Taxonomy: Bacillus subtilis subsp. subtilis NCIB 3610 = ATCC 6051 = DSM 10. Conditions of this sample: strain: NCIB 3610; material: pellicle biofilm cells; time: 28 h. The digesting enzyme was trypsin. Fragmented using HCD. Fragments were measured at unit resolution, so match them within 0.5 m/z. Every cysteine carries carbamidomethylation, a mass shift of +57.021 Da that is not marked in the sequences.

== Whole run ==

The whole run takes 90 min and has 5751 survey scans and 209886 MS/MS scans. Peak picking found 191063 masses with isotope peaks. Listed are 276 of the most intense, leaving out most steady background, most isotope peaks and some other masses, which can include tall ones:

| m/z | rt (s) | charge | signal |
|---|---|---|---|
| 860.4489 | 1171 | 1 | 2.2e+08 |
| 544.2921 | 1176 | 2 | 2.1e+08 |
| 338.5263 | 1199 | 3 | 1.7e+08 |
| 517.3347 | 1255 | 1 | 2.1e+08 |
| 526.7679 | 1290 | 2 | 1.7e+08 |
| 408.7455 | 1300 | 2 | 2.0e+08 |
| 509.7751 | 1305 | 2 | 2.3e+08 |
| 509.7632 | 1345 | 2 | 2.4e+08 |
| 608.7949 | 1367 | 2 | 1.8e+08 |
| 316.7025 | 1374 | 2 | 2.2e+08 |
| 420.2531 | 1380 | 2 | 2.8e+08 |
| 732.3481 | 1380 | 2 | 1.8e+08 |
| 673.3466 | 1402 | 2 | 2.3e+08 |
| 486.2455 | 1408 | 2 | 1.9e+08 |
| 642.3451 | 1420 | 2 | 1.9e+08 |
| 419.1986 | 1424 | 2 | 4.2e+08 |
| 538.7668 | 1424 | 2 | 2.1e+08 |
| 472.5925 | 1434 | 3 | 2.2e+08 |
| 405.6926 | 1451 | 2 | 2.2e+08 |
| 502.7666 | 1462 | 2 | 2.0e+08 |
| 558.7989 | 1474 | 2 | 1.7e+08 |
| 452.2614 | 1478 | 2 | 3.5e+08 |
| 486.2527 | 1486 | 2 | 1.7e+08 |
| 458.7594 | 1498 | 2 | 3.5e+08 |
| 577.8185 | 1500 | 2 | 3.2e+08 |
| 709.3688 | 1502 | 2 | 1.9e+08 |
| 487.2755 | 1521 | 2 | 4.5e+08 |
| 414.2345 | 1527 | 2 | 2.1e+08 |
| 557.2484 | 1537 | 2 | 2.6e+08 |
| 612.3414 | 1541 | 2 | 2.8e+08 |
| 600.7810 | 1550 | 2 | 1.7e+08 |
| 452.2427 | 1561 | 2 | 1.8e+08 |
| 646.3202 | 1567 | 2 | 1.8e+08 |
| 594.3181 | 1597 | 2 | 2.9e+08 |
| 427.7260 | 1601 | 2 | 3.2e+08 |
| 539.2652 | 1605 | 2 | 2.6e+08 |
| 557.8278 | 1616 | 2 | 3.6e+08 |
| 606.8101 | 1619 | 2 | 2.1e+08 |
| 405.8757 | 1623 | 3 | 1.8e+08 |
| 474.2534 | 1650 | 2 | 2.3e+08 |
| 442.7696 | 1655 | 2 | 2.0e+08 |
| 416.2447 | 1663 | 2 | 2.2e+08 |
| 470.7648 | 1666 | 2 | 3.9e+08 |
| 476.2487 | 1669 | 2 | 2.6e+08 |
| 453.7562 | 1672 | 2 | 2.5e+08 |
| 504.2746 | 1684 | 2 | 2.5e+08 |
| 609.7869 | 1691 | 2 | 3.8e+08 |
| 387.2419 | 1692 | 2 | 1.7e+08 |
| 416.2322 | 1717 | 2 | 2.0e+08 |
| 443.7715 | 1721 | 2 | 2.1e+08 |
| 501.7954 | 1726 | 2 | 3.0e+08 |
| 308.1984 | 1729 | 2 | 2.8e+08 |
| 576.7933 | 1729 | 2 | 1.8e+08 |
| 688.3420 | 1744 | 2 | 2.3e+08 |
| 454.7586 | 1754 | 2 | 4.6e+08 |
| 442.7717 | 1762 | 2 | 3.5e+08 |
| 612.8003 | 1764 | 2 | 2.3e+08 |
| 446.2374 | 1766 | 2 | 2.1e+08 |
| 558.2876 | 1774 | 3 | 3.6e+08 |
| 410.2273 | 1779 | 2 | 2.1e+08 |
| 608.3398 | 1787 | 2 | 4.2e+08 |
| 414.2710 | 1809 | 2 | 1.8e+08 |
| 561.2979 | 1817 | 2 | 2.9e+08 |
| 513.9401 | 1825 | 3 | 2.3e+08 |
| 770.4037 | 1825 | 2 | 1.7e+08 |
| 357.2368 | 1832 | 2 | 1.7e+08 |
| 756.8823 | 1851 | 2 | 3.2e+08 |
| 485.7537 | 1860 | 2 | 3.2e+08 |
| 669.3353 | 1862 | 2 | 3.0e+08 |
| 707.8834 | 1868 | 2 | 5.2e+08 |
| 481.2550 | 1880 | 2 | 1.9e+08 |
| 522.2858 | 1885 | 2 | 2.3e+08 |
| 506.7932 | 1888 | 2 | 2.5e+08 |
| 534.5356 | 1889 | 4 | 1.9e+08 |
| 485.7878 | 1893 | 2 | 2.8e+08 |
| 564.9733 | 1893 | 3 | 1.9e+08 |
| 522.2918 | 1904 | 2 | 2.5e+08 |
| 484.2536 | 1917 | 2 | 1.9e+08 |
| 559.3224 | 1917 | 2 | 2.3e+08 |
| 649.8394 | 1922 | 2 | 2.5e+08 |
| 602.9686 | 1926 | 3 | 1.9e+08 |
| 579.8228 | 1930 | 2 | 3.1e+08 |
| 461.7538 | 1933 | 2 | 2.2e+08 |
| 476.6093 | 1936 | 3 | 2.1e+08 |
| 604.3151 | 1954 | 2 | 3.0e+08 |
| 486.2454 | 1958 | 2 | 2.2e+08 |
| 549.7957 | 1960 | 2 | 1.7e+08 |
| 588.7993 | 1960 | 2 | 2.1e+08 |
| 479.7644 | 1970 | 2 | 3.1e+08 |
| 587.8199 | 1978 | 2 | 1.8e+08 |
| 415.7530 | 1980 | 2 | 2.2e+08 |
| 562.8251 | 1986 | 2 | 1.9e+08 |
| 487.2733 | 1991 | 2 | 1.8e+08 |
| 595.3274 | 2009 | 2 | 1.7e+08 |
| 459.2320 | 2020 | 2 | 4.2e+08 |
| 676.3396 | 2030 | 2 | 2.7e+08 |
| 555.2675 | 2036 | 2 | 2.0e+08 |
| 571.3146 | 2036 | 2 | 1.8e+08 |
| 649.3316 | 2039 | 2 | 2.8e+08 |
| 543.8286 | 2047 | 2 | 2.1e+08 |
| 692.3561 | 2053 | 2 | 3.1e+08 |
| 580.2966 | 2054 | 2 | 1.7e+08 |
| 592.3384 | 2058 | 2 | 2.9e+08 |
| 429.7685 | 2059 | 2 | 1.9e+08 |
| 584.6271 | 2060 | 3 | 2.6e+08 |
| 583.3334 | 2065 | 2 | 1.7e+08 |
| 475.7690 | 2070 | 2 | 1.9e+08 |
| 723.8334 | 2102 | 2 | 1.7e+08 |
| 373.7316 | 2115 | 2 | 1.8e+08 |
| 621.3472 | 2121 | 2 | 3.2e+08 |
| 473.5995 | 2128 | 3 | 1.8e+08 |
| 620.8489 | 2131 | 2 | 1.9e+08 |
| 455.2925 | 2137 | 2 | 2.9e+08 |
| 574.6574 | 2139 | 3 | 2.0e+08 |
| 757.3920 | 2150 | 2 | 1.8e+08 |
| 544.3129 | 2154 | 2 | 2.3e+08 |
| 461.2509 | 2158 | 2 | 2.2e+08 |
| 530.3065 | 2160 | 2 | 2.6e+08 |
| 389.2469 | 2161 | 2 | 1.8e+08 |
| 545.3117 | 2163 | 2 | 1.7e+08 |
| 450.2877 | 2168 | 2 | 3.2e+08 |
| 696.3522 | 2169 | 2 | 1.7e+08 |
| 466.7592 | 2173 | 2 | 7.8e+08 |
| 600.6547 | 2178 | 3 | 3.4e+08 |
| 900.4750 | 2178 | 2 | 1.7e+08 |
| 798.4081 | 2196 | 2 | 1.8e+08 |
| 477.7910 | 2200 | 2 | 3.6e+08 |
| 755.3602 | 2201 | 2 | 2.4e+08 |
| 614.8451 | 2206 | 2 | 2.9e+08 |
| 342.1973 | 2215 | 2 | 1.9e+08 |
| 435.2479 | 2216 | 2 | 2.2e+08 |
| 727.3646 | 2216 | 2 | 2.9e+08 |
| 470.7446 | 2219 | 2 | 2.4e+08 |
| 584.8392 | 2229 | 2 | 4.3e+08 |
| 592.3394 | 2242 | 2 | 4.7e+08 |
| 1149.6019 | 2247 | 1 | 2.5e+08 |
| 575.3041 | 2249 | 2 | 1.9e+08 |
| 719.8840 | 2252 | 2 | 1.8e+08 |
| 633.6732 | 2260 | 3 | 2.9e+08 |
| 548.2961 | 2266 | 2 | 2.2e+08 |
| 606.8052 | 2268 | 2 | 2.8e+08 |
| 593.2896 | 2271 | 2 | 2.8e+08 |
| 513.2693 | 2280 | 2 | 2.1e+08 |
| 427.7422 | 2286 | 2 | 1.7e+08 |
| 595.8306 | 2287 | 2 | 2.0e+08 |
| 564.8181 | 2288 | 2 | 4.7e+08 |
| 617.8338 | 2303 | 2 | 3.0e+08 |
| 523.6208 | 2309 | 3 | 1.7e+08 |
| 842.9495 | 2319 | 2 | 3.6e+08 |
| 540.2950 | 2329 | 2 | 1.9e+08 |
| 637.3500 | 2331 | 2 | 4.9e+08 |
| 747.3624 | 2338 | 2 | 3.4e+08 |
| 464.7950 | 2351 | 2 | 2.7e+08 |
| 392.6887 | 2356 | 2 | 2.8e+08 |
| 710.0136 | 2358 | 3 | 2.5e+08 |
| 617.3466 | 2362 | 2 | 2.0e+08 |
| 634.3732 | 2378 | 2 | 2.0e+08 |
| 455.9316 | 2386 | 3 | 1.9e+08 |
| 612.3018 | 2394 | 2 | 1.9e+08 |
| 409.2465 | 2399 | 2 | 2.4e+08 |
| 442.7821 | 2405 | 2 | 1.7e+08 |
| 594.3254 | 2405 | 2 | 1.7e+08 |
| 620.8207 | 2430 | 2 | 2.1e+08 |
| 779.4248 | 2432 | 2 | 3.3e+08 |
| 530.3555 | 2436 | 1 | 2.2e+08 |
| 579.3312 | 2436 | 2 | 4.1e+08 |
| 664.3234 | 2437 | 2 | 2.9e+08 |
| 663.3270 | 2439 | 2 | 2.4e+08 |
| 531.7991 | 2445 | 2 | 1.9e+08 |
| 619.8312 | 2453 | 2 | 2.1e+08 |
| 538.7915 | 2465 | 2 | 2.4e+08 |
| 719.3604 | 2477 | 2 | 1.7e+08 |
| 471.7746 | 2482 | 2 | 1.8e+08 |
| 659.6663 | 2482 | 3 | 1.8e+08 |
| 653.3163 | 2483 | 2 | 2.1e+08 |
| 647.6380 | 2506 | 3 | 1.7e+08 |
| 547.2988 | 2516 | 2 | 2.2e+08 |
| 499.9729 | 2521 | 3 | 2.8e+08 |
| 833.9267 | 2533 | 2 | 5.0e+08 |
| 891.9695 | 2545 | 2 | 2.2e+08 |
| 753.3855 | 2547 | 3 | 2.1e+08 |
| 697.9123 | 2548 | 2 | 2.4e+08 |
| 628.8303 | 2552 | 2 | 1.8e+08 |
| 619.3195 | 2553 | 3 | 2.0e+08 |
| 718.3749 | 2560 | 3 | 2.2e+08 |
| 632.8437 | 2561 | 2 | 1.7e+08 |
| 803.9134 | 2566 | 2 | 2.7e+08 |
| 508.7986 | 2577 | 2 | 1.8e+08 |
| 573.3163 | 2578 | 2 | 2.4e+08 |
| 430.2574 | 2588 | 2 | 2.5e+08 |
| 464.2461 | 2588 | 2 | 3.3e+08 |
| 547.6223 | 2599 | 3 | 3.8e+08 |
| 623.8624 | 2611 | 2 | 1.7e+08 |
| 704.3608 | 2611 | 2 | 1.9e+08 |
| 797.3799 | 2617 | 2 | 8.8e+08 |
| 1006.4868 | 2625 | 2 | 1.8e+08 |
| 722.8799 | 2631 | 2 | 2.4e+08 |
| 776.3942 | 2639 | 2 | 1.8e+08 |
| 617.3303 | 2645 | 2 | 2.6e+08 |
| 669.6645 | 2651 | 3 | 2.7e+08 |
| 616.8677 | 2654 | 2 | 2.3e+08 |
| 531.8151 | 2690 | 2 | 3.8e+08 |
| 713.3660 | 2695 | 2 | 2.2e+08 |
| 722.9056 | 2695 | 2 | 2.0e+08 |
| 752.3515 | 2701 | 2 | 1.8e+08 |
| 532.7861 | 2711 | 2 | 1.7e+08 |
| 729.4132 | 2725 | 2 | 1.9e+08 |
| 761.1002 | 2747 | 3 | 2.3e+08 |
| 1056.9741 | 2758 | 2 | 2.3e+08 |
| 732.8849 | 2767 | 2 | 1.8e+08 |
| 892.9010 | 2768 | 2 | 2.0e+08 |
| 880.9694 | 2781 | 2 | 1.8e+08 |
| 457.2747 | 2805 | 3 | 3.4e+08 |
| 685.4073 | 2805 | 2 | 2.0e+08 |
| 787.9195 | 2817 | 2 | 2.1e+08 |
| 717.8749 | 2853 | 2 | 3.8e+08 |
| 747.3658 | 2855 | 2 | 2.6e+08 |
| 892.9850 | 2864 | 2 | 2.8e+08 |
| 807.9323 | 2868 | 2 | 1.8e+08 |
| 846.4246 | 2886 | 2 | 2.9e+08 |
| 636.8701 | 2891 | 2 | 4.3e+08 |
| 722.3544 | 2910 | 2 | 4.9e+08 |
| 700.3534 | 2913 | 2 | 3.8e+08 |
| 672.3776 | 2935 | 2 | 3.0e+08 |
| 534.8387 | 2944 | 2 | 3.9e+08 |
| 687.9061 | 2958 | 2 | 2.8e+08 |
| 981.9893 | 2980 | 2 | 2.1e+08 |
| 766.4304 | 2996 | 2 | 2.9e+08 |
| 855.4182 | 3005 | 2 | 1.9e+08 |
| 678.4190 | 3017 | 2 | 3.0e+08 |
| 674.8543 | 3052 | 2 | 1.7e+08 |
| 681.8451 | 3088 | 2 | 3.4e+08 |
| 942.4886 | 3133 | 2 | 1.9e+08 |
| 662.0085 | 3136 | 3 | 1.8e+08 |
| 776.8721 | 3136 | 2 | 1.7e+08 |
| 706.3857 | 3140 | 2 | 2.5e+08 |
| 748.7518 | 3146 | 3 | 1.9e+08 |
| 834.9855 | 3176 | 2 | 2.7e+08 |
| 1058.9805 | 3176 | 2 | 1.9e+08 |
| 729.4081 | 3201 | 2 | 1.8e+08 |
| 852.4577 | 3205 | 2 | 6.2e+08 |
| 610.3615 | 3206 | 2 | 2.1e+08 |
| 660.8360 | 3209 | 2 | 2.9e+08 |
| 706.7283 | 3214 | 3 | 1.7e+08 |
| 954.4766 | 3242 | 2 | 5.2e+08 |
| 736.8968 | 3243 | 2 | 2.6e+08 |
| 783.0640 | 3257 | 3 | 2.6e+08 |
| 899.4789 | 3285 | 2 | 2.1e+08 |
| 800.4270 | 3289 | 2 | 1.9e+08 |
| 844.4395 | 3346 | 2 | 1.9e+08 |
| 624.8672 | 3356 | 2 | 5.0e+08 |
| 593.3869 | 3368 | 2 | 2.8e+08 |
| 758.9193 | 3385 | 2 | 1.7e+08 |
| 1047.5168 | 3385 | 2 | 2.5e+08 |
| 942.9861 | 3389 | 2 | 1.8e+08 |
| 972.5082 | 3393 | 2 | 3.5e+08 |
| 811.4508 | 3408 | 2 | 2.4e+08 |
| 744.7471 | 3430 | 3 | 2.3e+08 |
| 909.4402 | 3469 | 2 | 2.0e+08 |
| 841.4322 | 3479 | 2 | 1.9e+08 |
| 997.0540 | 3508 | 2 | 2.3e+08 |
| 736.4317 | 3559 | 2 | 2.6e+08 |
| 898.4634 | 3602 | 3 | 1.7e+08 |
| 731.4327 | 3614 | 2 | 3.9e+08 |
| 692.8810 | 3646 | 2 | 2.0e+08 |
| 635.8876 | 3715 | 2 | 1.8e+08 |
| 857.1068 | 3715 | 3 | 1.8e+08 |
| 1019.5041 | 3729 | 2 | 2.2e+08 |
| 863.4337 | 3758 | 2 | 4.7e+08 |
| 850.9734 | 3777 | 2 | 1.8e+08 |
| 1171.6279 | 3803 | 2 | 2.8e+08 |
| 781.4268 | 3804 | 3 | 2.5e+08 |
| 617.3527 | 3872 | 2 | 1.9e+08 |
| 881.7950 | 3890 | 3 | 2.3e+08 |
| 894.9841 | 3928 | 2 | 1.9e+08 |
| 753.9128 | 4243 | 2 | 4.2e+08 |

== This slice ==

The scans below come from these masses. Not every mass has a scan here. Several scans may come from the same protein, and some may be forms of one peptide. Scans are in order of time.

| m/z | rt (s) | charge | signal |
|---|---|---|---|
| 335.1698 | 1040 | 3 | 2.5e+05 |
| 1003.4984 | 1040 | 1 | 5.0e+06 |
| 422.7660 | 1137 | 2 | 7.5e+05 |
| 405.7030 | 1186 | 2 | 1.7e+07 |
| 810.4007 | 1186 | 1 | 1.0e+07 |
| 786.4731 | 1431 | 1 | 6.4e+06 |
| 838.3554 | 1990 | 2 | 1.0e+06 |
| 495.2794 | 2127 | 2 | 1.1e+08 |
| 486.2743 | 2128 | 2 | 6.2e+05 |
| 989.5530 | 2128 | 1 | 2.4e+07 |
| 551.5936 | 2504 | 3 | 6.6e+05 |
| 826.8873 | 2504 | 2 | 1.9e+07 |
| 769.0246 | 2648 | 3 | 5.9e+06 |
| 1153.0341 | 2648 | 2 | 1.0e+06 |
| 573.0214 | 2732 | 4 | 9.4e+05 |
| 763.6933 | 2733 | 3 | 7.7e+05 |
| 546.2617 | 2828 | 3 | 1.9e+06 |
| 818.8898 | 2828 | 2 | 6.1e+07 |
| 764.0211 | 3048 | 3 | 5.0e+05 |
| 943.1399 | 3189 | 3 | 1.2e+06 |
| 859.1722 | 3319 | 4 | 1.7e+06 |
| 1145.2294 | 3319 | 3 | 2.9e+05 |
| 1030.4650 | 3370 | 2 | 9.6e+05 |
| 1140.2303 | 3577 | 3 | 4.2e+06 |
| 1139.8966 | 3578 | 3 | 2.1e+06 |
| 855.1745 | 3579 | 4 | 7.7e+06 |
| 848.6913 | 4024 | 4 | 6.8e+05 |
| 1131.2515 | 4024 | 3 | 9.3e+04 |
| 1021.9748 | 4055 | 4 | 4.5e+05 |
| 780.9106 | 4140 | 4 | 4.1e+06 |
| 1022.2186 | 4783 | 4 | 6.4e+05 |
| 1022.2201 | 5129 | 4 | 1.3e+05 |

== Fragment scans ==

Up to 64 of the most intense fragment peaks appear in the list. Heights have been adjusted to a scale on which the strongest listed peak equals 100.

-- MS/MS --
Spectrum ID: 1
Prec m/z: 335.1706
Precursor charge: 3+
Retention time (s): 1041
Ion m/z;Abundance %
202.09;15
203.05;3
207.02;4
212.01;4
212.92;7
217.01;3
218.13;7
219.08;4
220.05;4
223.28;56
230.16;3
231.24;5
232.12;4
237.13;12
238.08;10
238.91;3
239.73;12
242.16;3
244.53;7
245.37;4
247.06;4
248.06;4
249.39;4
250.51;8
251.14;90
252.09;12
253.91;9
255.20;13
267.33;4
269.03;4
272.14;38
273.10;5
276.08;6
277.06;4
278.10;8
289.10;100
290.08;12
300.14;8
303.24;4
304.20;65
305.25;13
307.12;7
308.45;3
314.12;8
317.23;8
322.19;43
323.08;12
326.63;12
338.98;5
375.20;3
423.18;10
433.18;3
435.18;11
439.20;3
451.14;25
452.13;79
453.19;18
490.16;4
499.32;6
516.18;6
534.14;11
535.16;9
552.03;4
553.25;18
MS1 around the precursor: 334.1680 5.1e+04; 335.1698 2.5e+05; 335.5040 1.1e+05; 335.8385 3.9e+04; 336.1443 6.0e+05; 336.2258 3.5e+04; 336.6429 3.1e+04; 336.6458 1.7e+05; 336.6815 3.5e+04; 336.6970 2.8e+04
Proposed peptides:
1. HLAETYNR, 99%
Source protein: Transketolase (tkt, P45694)
Annotation: b2 at 251.14, y2-NH3 at 272.14, y2 at 289.10, b3 at 322.19, y3-NH3 at 435.18, b4 at 451.14, y3 at 452.13, y3 13C at 453.19, y4 at 553.25

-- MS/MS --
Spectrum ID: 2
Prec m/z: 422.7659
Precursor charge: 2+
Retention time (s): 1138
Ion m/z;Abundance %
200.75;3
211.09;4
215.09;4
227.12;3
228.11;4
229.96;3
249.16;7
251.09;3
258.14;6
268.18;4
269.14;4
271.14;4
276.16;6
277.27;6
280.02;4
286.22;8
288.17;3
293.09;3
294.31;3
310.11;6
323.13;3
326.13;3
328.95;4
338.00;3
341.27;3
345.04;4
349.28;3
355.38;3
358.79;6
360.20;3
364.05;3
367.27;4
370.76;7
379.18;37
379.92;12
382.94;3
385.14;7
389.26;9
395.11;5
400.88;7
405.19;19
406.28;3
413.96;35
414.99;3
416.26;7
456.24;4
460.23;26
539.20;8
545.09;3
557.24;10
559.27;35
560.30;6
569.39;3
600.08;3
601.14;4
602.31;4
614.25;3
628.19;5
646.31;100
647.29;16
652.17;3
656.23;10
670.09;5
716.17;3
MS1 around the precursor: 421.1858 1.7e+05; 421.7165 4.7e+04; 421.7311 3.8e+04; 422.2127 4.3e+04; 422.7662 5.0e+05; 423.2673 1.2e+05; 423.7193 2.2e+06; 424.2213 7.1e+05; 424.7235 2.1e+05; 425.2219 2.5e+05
Proposed peptides:
1. K(+70.04)SVATIR, 90%
Source protein: Transketolase (tkt, P45694)
Annotation: a2 at 258.14, b2-H2O at 268.18, y2 at 288.17, b3-H2O at 367.27, b3 at 385.14, y3 at 389.26, p-H2O++ at 413.96, b4 at 456.24, y4 at 460.23, b5 at 557.24, y5 at 559.27, y5 13C at 560.30, y6 at 646.31, y6 13C at 647.29

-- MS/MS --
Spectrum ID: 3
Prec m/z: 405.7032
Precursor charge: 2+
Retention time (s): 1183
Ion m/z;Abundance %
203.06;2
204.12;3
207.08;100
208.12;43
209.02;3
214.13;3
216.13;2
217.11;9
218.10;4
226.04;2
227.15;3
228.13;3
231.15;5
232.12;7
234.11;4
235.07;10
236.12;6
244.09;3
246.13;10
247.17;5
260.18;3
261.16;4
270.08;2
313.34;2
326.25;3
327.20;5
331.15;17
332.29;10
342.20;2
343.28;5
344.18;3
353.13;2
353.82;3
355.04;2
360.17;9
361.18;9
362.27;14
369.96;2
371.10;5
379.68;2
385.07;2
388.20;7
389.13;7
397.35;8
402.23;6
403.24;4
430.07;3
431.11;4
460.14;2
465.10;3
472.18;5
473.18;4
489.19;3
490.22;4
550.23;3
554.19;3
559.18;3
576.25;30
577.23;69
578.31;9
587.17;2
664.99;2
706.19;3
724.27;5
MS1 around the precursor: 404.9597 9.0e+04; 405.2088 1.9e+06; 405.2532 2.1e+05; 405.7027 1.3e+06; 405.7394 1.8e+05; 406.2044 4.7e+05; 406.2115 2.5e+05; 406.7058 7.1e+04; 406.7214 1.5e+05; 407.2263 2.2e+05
Proposed peptides:
1. SFSENVK, 90%
Source protein: Transketolase (tkt, P45694)
Annotation: a2 at 207.08, b2-H2O at 217.11, b2 at 235.07, y2 at 246.13, y3-H2O at 342.20, y3 at 360.17, y6++ at 362.27, y4 at 489.19, y5 at 576.25

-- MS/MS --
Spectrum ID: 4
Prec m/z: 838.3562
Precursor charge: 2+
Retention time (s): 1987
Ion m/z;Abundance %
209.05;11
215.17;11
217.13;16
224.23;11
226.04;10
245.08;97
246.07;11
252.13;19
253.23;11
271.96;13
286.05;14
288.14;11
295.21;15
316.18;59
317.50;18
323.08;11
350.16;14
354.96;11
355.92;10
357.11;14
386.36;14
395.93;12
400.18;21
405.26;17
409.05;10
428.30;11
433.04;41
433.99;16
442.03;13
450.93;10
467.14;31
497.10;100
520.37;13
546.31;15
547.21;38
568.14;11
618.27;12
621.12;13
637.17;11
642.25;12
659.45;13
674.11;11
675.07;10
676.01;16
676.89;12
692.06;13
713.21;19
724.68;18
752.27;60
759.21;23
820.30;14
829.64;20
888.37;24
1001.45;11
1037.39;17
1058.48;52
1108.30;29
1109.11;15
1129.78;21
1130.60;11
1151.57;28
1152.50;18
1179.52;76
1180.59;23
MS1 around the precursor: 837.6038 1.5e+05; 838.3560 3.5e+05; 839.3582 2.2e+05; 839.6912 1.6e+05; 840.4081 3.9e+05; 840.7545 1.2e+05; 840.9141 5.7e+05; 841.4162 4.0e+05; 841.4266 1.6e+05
Proposed peptides:
1. ANSGHPGMPMGAAPM(+15.99)AY, 99%
Source protein: Transketolase (tkt, P45694)
Annotation: a3 at 245.08, y3 at 400.18, b5 at 467.14, y4 at 497.10, b6-NH3 at 547.21, y5 at 568.14, b7 at 621.12, b8 at 752.27, p-H2O++ at 829.64, b11 at 1037.39, b12 at 1108.30, b12 13C at 1109.11, b13 at 1179.52, b13 13C at 1180.59

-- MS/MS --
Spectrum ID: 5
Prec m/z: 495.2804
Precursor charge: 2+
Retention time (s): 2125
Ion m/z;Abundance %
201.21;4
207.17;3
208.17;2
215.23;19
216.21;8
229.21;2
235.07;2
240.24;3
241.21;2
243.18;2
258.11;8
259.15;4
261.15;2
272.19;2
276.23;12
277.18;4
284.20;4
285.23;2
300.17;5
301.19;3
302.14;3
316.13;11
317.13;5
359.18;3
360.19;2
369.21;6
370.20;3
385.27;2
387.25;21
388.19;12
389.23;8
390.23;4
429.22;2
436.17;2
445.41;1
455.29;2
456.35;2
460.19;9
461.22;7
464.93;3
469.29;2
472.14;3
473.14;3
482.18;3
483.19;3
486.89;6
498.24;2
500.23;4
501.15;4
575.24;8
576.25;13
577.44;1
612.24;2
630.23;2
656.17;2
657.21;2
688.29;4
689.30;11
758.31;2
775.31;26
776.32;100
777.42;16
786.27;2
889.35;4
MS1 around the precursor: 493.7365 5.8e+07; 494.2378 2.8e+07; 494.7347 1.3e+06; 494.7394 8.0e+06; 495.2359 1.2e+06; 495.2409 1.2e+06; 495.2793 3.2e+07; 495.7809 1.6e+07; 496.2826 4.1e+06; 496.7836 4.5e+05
Proposed peptides:
1. TLSIDAIEK, 99%
Source protein: Transketolase (tkt, P45694)
Annotation: b2 at 215.23, y2-H2O at 258.11, y2 at 276.23, b3-H2O at 284.20, b3 at 302.14, a4 at 387.25, y3 at 389.23, y4 at 460.19, y5 at 575.24, y6 at 688.29, y7-NH3 at 758.31, y7 at 775.31

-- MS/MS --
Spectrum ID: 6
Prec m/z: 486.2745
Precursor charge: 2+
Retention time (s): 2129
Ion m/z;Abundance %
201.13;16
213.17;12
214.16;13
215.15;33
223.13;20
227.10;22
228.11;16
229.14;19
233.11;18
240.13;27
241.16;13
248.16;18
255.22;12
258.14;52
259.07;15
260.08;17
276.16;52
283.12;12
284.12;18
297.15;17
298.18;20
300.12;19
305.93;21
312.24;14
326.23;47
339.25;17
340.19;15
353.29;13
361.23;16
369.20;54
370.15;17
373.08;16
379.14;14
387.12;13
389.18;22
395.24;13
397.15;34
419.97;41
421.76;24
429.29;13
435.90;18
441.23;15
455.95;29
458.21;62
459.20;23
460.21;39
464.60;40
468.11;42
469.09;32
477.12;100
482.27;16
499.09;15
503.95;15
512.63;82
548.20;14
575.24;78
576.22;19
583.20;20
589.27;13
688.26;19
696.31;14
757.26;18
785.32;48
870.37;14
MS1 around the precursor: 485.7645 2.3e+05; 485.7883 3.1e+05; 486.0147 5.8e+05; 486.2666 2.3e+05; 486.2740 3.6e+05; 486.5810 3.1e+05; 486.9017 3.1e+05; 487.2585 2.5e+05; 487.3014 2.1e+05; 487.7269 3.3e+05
Relative to scan 5, this peptide measures about 18.01 Da lighter. Shared peaks include scan 5's b2, y2, y3, y4, y5 and y6. Shifted by that mass: that scan's b3 to 284.12, y7 to 757.26.
Proposed peptides:
1. TLS(-18.01)IDAIEK, 90%
Source protein: Transketolase (tkt, P45694)
Annotation: b2 at 215.15, y2 at 276.16, b3 at 284.12, b4-H2O or y7++ at 379.14, y3 at 389.18, b4 at 397.15, y8++ at 435.90, y4 at 460.21, p-H2O++ at 477.12, y5 at 575.24, y5 13C at 576.22, b6 at 583.20, y6 at 688.26, b7 at 696.31, y7 at 757.26, y8 at 870.37

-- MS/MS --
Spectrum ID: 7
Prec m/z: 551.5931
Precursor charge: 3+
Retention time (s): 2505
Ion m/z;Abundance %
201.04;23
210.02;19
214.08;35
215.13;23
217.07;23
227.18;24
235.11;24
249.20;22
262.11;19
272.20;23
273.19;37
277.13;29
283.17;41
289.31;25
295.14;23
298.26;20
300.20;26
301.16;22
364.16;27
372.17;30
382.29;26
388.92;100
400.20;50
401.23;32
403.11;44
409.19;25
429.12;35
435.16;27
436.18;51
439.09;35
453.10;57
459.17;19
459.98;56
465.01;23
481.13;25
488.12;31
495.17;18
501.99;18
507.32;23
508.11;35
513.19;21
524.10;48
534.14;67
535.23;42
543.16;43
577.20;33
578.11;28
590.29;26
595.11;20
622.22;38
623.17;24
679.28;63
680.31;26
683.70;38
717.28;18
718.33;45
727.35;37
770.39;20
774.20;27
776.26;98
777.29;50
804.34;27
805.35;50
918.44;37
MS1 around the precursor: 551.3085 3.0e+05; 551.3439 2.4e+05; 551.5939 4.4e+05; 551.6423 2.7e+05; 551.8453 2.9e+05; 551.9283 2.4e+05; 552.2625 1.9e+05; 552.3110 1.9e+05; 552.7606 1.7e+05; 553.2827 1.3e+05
Proposed peptides:
1. FM(+15.99)NVSPANPGWFNR, 99%
Source protein: Transketolase (tkt, P45694)
Annotation: b2 at 295.14, b7++ at 382.29, b3 at 409.19, y3 at 436.18, b8++ at 439.09, y8++ at 481.13, b9++ at 488.12, b10-H2O++ at 507.32, b4 at 508.11, b5-H2O at 577.20, b5 at 595.11, y4 at 622.22, y5 at 679.28, y5 13C at 680.31, y6 at 776.26, y6 13C at 777.29

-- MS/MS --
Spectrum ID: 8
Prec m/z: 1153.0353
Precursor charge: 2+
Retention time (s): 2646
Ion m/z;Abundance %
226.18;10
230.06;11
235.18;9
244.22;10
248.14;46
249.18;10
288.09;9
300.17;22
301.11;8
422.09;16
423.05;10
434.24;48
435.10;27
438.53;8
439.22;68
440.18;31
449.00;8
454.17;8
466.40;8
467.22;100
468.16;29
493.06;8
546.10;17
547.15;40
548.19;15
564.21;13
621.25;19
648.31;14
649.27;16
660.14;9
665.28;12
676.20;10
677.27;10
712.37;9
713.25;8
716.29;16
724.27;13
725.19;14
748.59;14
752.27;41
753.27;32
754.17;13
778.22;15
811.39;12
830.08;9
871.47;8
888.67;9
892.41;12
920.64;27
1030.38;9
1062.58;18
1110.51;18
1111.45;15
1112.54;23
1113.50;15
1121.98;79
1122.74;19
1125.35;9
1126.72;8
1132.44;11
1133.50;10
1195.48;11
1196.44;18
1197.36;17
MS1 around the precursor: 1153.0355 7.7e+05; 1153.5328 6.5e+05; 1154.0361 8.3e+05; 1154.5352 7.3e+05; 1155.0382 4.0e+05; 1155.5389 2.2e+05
Against scan 4, the neutral mass is about 629.36 Da heavier. Shared peaks include scan 4's b5, b7 and b8.
Proposed peptides:
1. ANSGHPGMPM(+15.99)GAAPMAYTLWTK, 90%
2. ANSGHPGMPMGAAPM(+15.99)AYTLWTK, 5%
The peaks do not settle the modification site.
Source protein: Transketolase (tkt, P45694)
Annotation, assuming the first: y2 at 248.14, y3 at 434.24, a5 at 439.22, b5-H2O at 449.00, b5 at 467.22, b5 13C at 468.16, y4 or b6-NH3 at 547.15, b6 at 564.21, b7 at 621.25, y5 at 648.31, a8 at 724.27, b8 at 752.27, y6 at 811.39, y9 at 1110.51, y9 13C at 1111.45, b13 at 1195.48

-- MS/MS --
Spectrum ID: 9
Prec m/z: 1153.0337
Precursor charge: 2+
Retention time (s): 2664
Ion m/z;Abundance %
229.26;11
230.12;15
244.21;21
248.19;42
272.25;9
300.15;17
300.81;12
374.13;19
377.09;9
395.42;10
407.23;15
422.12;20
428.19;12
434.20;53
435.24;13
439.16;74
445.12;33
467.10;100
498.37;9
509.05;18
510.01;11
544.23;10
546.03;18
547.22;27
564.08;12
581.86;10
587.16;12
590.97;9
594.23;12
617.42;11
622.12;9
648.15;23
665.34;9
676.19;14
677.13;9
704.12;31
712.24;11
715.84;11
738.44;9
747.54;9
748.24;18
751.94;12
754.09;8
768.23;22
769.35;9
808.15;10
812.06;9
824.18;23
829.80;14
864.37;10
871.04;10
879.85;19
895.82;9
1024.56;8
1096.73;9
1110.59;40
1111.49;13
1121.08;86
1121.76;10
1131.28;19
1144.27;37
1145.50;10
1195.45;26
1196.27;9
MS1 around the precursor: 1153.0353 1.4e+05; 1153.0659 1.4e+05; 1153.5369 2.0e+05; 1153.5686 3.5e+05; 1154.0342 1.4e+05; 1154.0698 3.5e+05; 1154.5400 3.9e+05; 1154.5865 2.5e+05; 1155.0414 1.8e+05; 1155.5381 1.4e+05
The same precursor as scan 8 and at about the same time. A modification may sit on another residue here, which would move the fragments between the two sites. Shared peaks include that scan's b5, b6, b13, y2, y3 and y9.
Proposed peptides:
1. ANSGHPGM(+15.99)PMGAAPMAYTLWTK, 80%
2. ANSGHPGMPM(+15.99)GAAPMAYTLWTK, 10%
The peaks do not settle the modification site.
Source protein: Transketolase (tkt, P45694)
Annotation, assuming the first: y2-H2O at 230.12, y2 at 248.19, y3 at 434.20, y3 13C at 435.24, a5 at 439.16, b5 at 467.10, y4 at 547.22, b6 at 564.08, b8 at 768.23, y7-H2O at 864.37, y9 at 1110.59, y9 13C at 1111.49, p-H2O++ at 1144.27, b13 at 1195.45, b13 13C at 1196.27

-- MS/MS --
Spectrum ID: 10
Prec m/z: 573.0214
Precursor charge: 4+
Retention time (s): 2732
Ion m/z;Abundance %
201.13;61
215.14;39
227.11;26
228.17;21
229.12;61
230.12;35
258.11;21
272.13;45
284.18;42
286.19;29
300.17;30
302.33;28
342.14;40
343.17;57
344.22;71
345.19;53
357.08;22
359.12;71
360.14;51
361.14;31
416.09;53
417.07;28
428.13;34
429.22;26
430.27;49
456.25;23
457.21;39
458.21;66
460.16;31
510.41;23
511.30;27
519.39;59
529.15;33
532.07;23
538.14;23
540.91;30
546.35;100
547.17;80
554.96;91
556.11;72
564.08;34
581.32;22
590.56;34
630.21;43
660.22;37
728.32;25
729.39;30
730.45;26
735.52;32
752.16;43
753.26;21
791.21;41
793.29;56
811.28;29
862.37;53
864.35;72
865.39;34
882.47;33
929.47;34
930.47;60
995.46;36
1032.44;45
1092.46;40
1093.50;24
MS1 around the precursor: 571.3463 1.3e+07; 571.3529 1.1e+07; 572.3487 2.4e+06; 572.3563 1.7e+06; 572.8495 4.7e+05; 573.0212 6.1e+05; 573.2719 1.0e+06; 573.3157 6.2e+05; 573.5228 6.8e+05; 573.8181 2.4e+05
Against scan 8, this peptide measures about 16.00 Da lighter. Recurring here: scan 8's b6, b8 and y6.
Proposed peptides:
1. ANSGHPGMPMGAAPMAYTLWTK, 90%
Source protein: Transketolase (tkt, P45694)
Annotation: b11-H2O++ at 510.41, b11++ at 519.39, b12++ at 554.96, b6 at 564.08, b13-H2O++ at 581.32, b13++ at 590.56, b8 at 752.16, b8 13C at 753.26, y6 at 811.28, y7 at 882.47

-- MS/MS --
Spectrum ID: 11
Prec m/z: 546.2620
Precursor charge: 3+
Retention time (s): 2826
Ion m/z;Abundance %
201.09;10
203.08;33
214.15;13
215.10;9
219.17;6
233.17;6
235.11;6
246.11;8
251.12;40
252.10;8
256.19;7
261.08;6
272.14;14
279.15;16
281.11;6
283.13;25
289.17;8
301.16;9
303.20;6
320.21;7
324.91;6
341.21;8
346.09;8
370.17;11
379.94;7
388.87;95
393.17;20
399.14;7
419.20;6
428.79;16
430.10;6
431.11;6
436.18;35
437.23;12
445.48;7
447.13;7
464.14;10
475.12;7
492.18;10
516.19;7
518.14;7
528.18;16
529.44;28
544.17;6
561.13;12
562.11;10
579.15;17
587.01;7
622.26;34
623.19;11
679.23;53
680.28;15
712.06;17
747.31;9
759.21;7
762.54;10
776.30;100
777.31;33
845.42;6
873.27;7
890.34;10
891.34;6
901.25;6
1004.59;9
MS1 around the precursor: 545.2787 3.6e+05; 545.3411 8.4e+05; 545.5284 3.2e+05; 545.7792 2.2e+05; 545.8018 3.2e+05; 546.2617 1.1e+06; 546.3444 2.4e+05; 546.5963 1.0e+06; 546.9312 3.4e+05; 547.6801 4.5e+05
Relative to scan 7, the neutral mass is about 15.99 Da lighter. Recurring here: scan 7's y3, y4, y5 and y6. Shifted by that mass: that scan's b2 to 279.15, b3 to 393.17, b4 to 492.18, b5 to 579.15.
Proposed peptides:
1. FMNVSPANPGWFNR, 99%
Source protein: Transketolase (tkt, P45694)
Annotation: a2 at 251.12, b2-H2O at 261.08, y2-NH3 at 272.14, b2 at 279.15, y2 at 289.17, y6++ at 388.87, b3 at 393.17, y3-NH3 at 419.20, y3 at 436.18, y3 13C at 437.23, a4 at 464.14, b4-NH3 at 475.12, b4 at 492.18, b5-H2O at 561.13, b5 at 579.15, y4 at 622.26, y4 13C at 623.19, y5 at 679.23, y5 13C at 680.28, b7 at 747.31, y6 at 776.30, y6 13C at 777.31, y7 at 890.34, y7 13C at 891.34

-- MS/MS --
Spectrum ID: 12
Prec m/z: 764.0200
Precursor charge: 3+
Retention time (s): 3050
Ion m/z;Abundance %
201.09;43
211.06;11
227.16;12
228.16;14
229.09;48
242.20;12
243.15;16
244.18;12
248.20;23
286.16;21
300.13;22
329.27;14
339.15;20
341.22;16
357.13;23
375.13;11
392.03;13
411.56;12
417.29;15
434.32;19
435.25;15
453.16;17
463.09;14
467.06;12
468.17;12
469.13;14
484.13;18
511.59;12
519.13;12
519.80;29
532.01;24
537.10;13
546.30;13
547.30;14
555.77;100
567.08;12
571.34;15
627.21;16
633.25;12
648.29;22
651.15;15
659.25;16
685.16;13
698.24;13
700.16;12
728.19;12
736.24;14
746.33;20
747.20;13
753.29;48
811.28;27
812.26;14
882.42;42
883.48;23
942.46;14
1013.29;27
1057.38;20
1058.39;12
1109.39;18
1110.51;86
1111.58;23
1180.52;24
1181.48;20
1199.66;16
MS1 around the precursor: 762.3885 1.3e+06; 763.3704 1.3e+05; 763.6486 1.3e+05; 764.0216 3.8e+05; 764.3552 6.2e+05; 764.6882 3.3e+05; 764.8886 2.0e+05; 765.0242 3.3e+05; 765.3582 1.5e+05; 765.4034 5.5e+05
Compared with scan 10, the neutral mass is about 0.98 Da heavier. Shared peaks include that scan's b11++, y6 and y7.
Proposed peptides:
1. AN(+0.98)SGHPGMPMGAAPMAYTLWTK, 95%
Source protein: Transketolase (tkt, P45694)
Annotation: y2 at 248.20, y3 at 434.32, b5 at 468.17, b11++ at 519.80, b12-H2O++ at 546.30, y4 at 547.30, y11++ at 627.21, y5 at 648.29, b8-NH3 at 736.24, b8 at 753.29, y6 at 811.28, y6 13C at 812.26, y7 at 882.42, y7 13C at 883.48, b12 at 1109.39, y9 at 1110.51, y9 13C at 1111.58, b13 at 1180.52

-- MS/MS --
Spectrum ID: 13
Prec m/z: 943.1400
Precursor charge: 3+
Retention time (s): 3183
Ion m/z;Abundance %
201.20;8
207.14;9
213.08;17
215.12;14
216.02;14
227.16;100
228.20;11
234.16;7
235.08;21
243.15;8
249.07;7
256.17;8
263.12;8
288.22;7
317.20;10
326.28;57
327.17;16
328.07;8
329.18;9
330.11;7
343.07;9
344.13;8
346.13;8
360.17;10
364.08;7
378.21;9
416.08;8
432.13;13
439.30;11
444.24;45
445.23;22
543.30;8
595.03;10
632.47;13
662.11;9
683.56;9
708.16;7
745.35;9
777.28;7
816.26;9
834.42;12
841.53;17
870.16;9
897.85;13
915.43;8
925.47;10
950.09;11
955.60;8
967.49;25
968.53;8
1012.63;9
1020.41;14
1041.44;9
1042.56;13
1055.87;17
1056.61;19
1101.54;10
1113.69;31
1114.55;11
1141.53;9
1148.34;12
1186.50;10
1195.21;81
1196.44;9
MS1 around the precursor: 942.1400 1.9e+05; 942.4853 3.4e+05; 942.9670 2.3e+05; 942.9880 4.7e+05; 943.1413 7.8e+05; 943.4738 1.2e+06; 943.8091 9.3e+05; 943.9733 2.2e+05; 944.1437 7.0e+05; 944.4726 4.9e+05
Proposed peptides:
1. LIVLYDSNDISLDGDLDRSFSENVK, 99%
Source protein: Transketolase (tkt, P45694)
Annotation: b2 at 227.16, b3 at 326.28, y3 at 360.17, b4 at 439.30, y15++ at 841.53, y16++ at 897.85, y17++ at 955.60, y18++ at 1012.63, y19++ at 1055.87, y20++ at 1113.69, y21++ at 1195.21

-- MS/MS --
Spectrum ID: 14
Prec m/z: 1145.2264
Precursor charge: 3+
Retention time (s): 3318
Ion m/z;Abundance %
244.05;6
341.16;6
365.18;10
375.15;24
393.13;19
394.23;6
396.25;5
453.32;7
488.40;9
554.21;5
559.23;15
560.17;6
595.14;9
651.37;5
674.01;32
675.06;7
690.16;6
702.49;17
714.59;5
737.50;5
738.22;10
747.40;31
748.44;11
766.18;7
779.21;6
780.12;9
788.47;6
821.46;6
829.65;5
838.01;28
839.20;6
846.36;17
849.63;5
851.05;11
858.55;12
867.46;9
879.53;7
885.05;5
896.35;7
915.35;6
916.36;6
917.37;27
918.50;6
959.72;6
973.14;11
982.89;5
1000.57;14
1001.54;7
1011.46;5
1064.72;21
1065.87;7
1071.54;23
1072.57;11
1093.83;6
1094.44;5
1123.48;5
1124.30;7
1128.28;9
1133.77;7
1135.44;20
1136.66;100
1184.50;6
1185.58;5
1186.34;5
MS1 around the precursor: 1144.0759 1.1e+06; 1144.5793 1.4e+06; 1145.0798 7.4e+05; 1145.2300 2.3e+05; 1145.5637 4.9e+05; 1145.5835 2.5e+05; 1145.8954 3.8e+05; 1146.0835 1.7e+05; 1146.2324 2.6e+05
Proposed peptides:
1. TPGHPEFGHTAGVDATTGPLGQGIAM(+15.99)AVGMAIAER, 99%
Source protein: Transketolase (tkt, P45694)
Annotation: a4 or y7-H2O++ at 365.18, y3 at 375.15, b4 at 393.13, b4 13C at 394.23, y4 at 488.40, y5 at 559.23, y5 13C at 560.17, b12++ at 595.14, b14++ at 702.49, a7 or b15++ at 738.22, y7 at 747.40, y7 13C at 748.44, b7 at 766.18, b16++ at 788.47, y8 at 846.36, y17++ at 851.05, b18-H2O++ at 858.55, b18++ at 867.46, y18++ at 879.53, y9 at 917.37, y9 13C at 918.50, y11 at 1135.44

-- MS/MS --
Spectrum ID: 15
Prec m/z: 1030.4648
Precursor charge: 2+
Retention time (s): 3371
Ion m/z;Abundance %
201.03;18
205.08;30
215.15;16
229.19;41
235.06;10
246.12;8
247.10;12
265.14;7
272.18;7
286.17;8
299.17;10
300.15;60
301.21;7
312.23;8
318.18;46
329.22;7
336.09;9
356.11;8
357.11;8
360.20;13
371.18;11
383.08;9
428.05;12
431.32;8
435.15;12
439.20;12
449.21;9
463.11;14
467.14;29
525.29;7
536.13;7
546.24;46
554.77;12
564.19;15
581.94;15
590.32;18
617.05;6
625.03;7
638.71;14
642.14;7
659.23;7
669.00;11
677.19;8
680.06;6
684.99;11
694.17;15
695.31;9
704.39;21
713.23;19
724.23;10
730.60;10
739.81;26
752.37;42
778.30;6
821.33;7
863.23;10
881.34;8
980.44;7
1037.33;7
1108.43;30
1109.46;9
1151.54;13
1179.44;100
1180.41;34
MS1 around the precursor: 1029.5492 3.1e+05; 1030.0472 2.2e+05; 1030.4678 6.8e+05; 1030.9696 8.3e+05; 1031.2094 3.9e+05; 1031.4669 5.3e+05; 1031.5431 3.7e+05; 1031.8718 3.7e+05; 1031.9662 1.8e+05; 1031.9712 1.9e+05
Relative to scan 10, the neutral mass is about 229.14 Da lighter. Shared peaks include that scan's b6, b8, b12++ and b13++.
Proposed peptides:
1. ANSGHPGMPMGAAPMAYTLW, 98%
Source protein: Transketolase (tkt, P45694)
Annotation: y1 at 205.08, y2-H2O at 300.15, b4-H2O at 312.23, y2 at 318.18, a5 at 439.20, b5-H2O at 449.21, b5 at 467.14, a6 at 536.13, b6-H2O at 546.24, b12++ at 554.77, b6 at 564.19, b13++ at 590.32, b14++ at 638.71, b15++ at 704.39, a8 at 724.23, b8 at 752.37, a9 at 821.33, y7 at 881.34, b10 at 980.44, b11 at 1037.33, b12 at 1108.43, b12 13C at 1109.46, b13 at 1179.44, b13 13C at 1180.41

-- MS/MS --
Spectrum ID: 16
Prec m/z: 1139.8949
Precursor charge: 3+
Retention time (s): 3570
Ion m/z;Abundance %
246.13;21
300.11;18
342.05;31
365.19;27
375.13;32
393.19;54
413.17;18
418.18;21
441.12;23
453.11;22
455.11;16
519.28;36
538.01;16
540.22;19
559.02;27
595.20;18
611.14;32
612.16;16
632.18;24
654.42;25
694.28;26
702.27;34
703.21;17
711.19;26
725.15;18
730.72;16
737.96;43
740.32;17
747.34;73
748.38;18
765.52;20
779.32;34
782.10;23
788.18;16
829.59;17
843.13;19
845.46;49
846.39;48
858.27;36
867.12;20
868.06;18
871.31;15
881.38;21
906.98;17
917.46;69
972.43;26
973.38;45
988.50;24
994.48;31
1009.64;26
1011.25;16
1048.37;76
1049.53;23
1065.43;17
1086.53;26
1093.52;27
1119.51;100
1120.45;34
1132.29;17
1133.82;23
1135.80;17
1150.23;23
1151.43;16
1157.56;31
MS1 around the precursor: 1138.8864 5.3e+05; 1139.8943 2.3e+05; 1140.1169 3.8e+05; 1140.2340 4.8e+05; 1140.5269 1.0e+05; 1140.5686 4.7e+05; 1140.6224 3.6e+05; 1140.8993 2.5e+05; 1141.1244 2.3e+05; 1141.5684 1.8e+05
Compared with scan 14, this peptide measures about 15.99 Da lighter. Recurring here: that scan's b4, b12++, b14++, y3, y7, y8 and y9. Shifted by that mass, divided by the ion's charge: scan 14's y11 to 1119.51, y17++ to 843.13, y18++ to 871.31.
Proposed peptides:
1. TPGHPEFGHTAGVDATTGPLGQGIAMAVGMAIAER, 99%
Source protein: Transketolase (tkt, P45694)
Annotation: a4 at 365.19, y3 at 375.13, b4 at 393.19, b12++ at 595.20, b19+++ at 611.14, b14++ at 702.27, b15++ or y15++ at 737.96, y7 at 747.34, y7 13C at 748.38, y17++ at 843.13, y8 at 846.39, b27+++ or b18-H2O++ at 858.27, y18++ at 871.31, b19-H2O++ at 906.98, y9 at 917.46, b20++ or y20++ at 972.43, y10 at 1048.37, y10 13C at 1049.53, y22++ or b22++ at 1065.43, b23++ at 1093.52, y11 at 1119.51, y11 13C at 1120.45, p-H2O+++ at 1133.82, b24++ at 1150.23

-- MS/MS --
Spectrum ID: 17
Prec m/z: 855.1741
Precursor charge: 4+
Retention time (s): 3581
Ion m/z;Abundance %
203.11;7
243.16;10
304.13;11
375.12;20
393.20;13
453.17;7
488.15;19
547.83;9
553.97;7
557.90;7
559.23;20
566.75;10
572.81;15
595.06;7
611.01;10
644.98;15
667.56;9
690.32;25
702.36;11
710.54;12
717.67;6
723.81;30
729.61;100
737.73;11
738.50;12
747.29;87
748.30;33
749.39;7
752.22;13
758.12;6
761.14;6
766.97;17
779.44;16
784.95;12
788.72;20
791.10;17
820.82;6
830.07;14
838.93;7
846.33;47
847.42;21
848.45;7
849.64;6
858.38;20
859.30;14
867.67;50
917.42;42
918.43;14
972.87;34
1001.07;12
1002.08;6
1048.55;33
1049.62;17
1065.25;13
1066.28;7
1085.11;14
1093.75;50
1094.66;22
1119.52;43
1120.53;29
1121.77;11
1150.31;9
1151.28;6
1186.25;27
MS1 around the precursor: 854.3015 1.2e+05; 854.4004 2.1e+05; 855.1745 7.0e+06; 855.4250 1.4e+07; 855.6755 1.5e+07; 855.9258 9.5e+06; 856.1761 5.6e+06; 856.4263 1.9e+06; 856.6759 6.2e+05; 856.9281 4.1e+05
Same neutral mass as scan 16, at another charge and at about the same time. Recurring here: scan 16's b23++, b24++, y3, y7, y8, y9, y10 and y11.
Proposed peptides:
1. TPGHPEFGHTAGVDATTGPLGQGIAMAVGMAIAER, 99%
Source protein: Transketolase (tkt, P45694)
Annotation: y2 at 304.13, y3 at 375.12, b4 at 393.20, y4 at 488.15, y5 at 559.23, b11++ at 566.75, b12++ at 595.06, b19+++ at 611.01, b13++ at 644.98, y6 at 690.32, b14++ at 702.36, b22+++ at 710.54, b23+++ at 729.61, b15++ or y15++ at 737.73, y7 at 747.29, y7 13C at 748.30, b17++ at 838.93, y8 at 846.33, y8 13C at 847.42, b18-H2O++ or b27+++ at 858.38, b18++ at 867.67, y9 at 917.42, y9 13C at 918.43, b20++ or y20++ at 972.87, b21++ at 1001.07, y10 at 1048.55, y10 13C at 1049.62, b22++ or y22++ at 1065.25, b23++ at 1093.75, y11 at 1119.52, y11 13C at 1120.53, b24++ at 1150.31

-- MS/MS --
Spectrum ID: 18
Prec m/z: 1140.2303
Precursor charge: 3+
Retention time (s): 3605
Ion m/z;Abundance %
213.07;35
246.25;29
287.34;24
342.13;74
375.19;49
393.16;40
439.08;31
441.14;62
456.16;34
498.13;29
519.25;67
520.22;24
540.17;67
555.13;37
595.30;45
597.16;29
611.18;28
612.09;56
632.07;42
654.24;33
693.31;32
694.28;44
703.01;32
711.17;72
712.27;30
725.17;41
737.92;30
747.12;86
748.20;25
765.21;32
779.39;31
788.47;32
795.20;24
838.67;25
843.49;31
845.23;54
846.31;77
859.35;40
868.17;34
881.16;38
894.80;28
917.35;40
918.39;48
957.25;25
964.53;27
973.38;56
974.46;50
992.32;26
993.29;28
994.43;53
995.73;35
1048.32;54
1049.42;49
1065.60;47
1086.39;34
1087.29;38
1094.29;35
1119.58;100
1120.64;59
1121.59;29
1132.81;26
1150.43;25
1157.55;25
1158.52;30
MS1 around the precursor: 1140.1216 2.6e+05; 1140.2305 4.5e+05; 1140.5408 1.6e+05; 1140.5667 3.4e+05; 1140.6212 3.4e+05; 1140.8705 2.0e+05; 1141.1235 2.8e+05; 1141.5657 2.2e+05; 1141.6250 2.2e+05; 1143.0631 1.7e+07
Proposed peptides:
1. TPGHPEFGHTAGVDATTGPLGQGIAMAVGMAIAER as its M+1 isotope, 85%
Source protein: Transketolase (tkt, P45694)
Annotation: y3 at 375.19, b4 at 393.16, b12++ at 595.30, b19+++ at 611.18, b15++ or y15++ at 737.92, y7 at 747.12, b16++ at 788.47, a8 at 795.20, b17++ at 838.67, y8 at 846.31, y9 at 917.35, b21-H2O++ or b21-NH3++ at 992.32, y10 at 1048.32, y22++ at 1065.60, y11 at 1119.58, y11 13C at 1120.64, b24++ at 1150.43

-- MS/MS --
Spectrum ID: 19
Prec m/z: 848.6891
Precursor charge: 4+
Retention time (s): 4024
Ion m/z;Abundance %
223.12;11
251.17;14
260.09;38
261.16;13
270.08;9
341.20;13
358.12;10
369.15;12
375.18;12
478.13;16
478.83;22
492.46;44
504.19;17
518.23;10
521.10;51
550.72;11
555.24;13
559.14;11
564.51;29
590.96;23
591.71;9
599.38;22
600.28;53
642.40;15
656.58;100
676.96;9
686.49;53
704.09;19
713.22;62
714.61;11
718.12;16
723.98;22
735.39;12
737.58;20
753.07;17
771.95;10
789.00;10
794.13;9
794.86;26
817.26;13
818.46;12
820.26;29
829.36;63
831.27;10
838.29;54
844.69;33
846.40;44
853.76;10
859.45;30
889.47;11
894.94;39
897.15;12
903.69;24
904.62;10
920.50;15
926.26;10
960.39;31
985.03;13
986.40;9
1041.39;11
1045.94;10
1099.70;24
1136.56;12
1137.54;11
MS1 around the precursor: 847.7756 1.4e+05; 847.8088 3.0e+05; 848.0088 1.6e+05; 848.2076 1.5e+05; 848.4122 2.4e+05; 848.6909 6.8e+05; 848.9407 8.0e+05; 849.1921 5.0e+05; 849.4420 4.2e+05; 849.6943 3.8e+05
Proposed peptides:
1. DRFVLSAGHGSALLYSMLHLSGFDLSIEDLK, 99%
Source protein: Transketolase (tkt, P45694)
Annotation: y2 at 260.09, y3-NH3 at 358.12, y3 at 375.18, b9++ at 492.46, y4 at 504.19, b4 at 518.23, b10++ at 521.10, b16+++ at 559.14, b11++ at 564.51, b12++ or y5-NH3 at 600.28, b13++ or y17+++ at 656.58, b14++ at 713.22, y13++ at 737.58, b22+++ at 771.95, b15++ at 794.86, y7 at 817.26, b16++ at 838.29, b8 at 846.40, y15++ at 859.45, b17++ at 903.69, b18++ at 960.39, y10 at 1136.56, y10 13C at 1137.54

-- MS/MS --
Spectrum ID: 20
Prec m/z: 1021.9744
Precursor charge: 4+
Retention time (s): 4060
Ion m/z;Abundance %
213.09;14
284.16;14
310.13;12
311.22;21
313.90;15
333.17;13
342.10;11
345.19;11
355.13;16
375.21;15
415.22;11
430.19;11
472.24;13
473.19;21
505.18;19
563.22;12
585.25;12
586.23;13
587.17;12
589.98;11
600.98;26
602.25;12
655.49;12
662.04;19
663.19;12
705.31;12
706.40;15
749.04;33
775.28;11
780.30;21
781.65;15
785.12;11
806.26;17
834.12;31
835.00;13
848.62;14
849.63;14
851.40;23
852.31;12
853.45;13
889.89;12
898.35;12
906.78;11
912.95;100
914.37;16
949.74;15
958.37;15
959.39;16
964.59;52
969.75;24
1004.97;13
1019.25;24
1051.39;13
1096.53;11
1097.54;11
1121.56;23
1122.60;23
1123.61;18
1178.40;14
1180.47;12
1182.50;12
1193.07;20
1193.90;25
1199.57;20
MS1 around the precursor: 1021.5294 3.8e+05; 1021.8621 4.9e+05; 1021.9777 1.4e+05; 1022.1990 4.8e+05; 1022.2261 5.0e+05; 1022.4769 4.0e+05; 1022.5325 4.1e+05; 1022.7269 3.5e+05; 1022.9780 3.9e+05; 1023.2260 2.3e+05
Proposed peptides:
1. DSFNVVDHYTYSICGDGDLMEGISSEAASLAGHLQLGR, 99%
Source protein: Transketolase (tkt, P45694)
Annotation: y3 at 345.19, y4 at 473.19, b5 at 563.22, y5 at 586.23, b10++ at 589.98, y6-H2O or y14++ at 705.31, y15++ at 749.04, y7 at 780.30, y17++ at 834.12, y8 at 851.40, y8 13C at 852.31, b8 at 914.37, y9 at 964.59, y10 at 1051.39, y11 at 1122.60, y11 13C at 1123.61, b10 at 1178.40

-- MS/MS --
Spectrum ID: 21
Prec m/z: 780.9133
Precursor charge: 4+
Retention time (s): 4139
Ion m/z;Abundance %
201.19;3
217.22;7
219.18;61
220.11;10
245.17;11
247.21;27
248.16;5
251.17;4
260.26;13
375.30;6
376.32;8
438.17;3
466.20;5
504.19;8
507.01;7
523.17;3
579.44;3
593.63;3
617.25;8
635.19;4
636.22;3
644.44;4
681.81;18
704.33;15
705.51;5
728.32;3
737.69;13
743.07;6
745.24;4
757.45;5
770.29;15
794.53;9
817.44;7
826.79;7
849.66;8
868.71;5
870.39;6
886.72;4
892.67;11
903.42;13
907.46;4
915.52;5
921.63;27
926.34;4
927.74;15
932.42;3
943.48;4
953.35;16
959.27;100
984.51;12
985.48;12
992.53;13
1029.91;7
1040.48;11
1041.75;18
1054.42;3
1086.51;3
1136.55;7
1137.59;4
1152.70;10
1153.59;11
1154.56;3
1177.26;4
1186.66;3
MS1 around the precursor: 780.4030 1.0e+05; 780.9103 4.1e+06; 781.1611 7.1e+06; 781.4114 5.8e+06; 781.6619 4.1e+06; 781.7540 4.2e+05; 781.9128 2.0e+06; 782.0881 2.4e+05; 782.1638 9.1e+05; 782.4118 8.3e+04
Against scan 19, the neutral mass is about 271.10 Da lighter. Shared peaks include that scan's y2, y3, y4, y7 and y10. Moved by the same mass: scan 19's b4 to 247.21 (b2 here).
Proposed peptides:
1. FVLSAGHGSALLYSMLHLSGFDLSIEDLK, 90%
Source protein: Transketolase (tkt, P45694)
Annotation: a2 at 219.18, b2 at 247.21, y2 at 260.26, y3 at 375.30, b8-H2O++ at 376.32, y4 at 504.19, y5 at 617.25, y6 at 704.33, y6 13C at 705.51, y7 at 817.44, y16++ at 903.42, y8 at 932.42, y27+++ at 959.27, b11 at 1040.48, y10 at 1136.55, y10 13C at 1137.59, b22++ at 1152.70, b12 at 1153.59, b12 13C at 1154.56

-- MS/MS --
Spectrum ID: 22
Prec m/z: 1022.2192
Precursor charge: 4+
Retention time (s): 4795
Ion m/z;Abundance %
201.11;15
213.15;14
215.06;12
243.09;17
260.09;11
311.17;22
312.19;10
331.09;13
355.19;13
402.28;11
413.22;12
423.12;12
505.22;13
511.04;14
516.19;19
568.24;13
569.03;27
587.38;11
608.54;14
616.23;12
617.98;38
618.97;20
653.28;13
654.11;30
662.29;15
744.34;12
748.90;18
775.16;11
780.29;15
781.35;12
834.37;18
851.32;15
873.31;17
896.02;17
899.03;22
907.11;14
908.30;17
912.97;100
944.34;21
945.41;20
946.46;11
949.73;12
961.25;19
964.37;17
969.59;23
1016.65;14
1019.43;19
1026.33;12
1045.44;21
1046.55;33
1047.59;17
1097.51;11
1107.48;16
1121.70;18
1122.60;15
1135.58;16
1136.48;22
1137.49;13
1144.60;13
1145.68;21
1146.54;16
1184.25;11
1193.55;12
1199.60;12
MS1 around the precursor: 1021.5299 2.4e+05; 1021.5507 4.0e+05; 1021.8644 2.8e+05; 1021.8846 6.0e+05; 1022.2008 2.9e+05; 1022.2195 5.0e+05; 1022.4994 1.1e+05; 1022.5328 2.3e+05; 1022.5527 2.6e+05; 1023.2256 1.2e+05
Proposed peptides: unassigned

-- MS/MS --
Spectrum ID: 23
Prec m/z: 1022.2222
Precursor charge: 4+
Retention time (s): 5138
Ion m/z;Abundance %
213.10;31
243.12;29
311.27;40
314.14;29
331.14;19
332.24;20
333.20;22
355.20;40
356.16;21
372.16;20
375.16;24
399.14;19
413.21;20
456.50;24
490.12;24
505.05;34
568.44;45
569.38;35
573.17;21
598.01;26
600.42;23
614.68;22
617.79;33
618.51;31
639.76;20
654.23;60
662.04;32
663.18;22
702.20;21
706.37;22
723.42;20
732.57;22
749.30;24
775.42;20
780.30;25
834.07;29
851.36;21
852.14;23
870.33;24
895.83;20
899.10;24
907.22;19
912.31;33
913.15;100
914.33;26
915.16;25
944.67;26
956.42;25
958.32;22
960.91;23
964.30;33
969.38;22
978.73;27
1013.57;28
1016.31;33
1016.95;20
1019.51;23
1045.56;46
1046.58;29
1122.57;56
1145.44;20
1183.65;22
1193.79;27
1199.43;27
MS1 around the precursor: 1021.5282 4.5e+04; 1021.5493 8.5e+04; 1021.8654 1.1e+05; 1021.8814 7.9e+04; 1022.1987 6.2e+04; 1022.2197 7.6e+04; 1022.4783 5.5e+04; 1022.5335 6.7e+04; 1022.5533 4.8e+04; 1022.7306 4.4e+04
Proposed peptides:
1. DSFNVVDHYTYSICGDGDLMEGISSEAASLAGHLQLGR as its M+1 isotope, 55%
2. DSFN(+0.98)VVDHYTYSICGDGDLMEGISSEAASLAGHLQLGR, 5%
A deamidated peptide is hard to tell from a heavier isotope of the unmodified one.
Source protein: Transketolase (tkt, P45694), if the peptide is right
Annotation, assuming the first: b6 or y13++ at 662.04, y6 at 723.42, y7 at 780.30, y8 at 851.36, y9 or y19++ at 964.30, y11 at 1122.57, b20++ at 1145.44, y12 at 1193.79

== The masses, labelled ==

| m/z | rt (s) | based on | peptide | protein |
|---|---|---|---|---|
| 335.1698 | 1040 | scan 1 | HLAETYNR | tkt |
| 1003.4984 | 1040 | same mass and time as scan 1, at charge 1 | HLAETYNR | tkt |
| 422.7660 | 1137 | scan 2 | K(+70.04)SVATIR | tkt |
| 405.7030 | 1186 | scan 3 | SFSENVK | tkt |
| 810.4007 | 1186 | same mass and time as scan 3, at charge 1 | SFSENVK | tkt |
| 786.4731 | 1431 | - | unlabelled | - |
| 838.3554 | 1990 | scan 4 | ANSGHPGMPMGAAPM(+15.99)AY | tkt |
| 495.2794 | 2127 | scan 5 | TLSIDAIEK | tkt |
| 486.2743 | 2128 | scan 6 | TLS(-18.01)IDAIEK | tkt |
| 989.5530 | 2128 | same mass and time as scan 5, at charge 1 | TLSIDAIEK | tkt |
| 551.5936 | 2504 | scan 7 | FM(+15.99)NVSPANPGWFNR | tkt |
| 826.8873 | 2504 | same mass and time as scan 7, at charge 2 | FM(+15.99)NVSPANPGWFNR | tkt |
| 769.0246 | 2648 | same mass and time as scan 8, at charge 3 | ANSGHPGMPM(+15.99)GAAPMAYTLWTK (site uncertain) | tkt |
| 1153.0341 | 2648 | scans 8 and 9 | ANSGHPGMPM(+15.99)GAAPMAYTLWTK (site uncertain) | tkt |
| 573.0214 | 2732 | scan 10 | ANSGHPGMPMGAAPMAYTLWTK | tkt |
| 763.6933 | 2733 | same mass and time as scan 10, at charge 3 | ANSGHPGMPMGAAPMAYTLWTK | tkt |
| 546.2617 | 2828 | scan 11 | FMNVSPANPGWFNR | tkt |
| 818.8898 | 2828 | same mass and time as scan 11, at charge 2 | FMNVSPANPGWFNR | tkt |
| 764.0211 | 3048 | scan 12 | AN(+0.98)SGHPGMPMGAAPMAYTLWTK | tkt |
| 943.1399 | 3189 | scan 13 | LIVLYDSNDISLDGDLDRSFSENVK | tkt |
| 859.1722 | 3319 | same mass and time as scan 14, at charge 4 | TPGHPEFGHTAGVDATTGPLGQGIAM(+15.99)AVGMAIAER | tkt |
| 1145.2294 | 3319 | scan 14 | TPGHPEFGHTAGVDATTGPLGQGIAM(+15.99)AVGMAIAER | tkt |
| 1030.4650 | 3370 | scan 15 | ANSGHPGMPMGAAPMAYTLW | tkt |
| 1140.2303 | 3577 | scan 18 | TPGHPEFGHTAGVDATTGPLGQGIAMAVGMAIAER as its M+1 isotope | tkt |
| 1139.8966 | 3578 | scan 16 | TPGHPEFGHTAGVDATTGPLGQGIAMAVGMAIAER | tkt |
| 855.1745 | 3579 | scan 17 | TPGHPEFGHTAGVDATTGPLGQGIAMAVGMAIAER | tkt |
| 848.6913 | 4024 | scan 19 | DRFVLSAGHGSALLYSMLHLSGFDLSIEDLK | tkt |
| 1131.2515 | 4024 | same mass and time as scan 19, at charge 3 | DRFVLSAGHGSALLYSMLHLSGFDLSIEDLK | tkt |
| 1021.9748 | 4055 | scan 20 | DSFNVVDHYTYSICGDGDLMEGISSEAASLAGHLQLGR | tkt |
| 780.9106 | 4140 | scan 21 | FVLSAGHGSALLYSMLHLSGFDLSIEDLK | tkt |
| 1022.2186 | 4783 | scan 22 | unlabelled | - |
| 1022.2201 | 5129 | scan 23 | DSFNVVDHYTYSICGDGDLMEGISSEAASLAGHLQLGR as its M+1 isotope (uncertain) | tkt, if the peptide is right |

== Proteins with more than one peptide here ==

- Scans 1, 2, 3, 4, 5, 6, 7, 8, 9, 10, 11, 12, 13, 14, 15, 16, 17, 18, 19, 20 and 21: 13 peptides of Transketolase (tkt, P45694). These scans cover residues 7-89 and 98-203 of its 667 residues. Scan 23 may belong here too.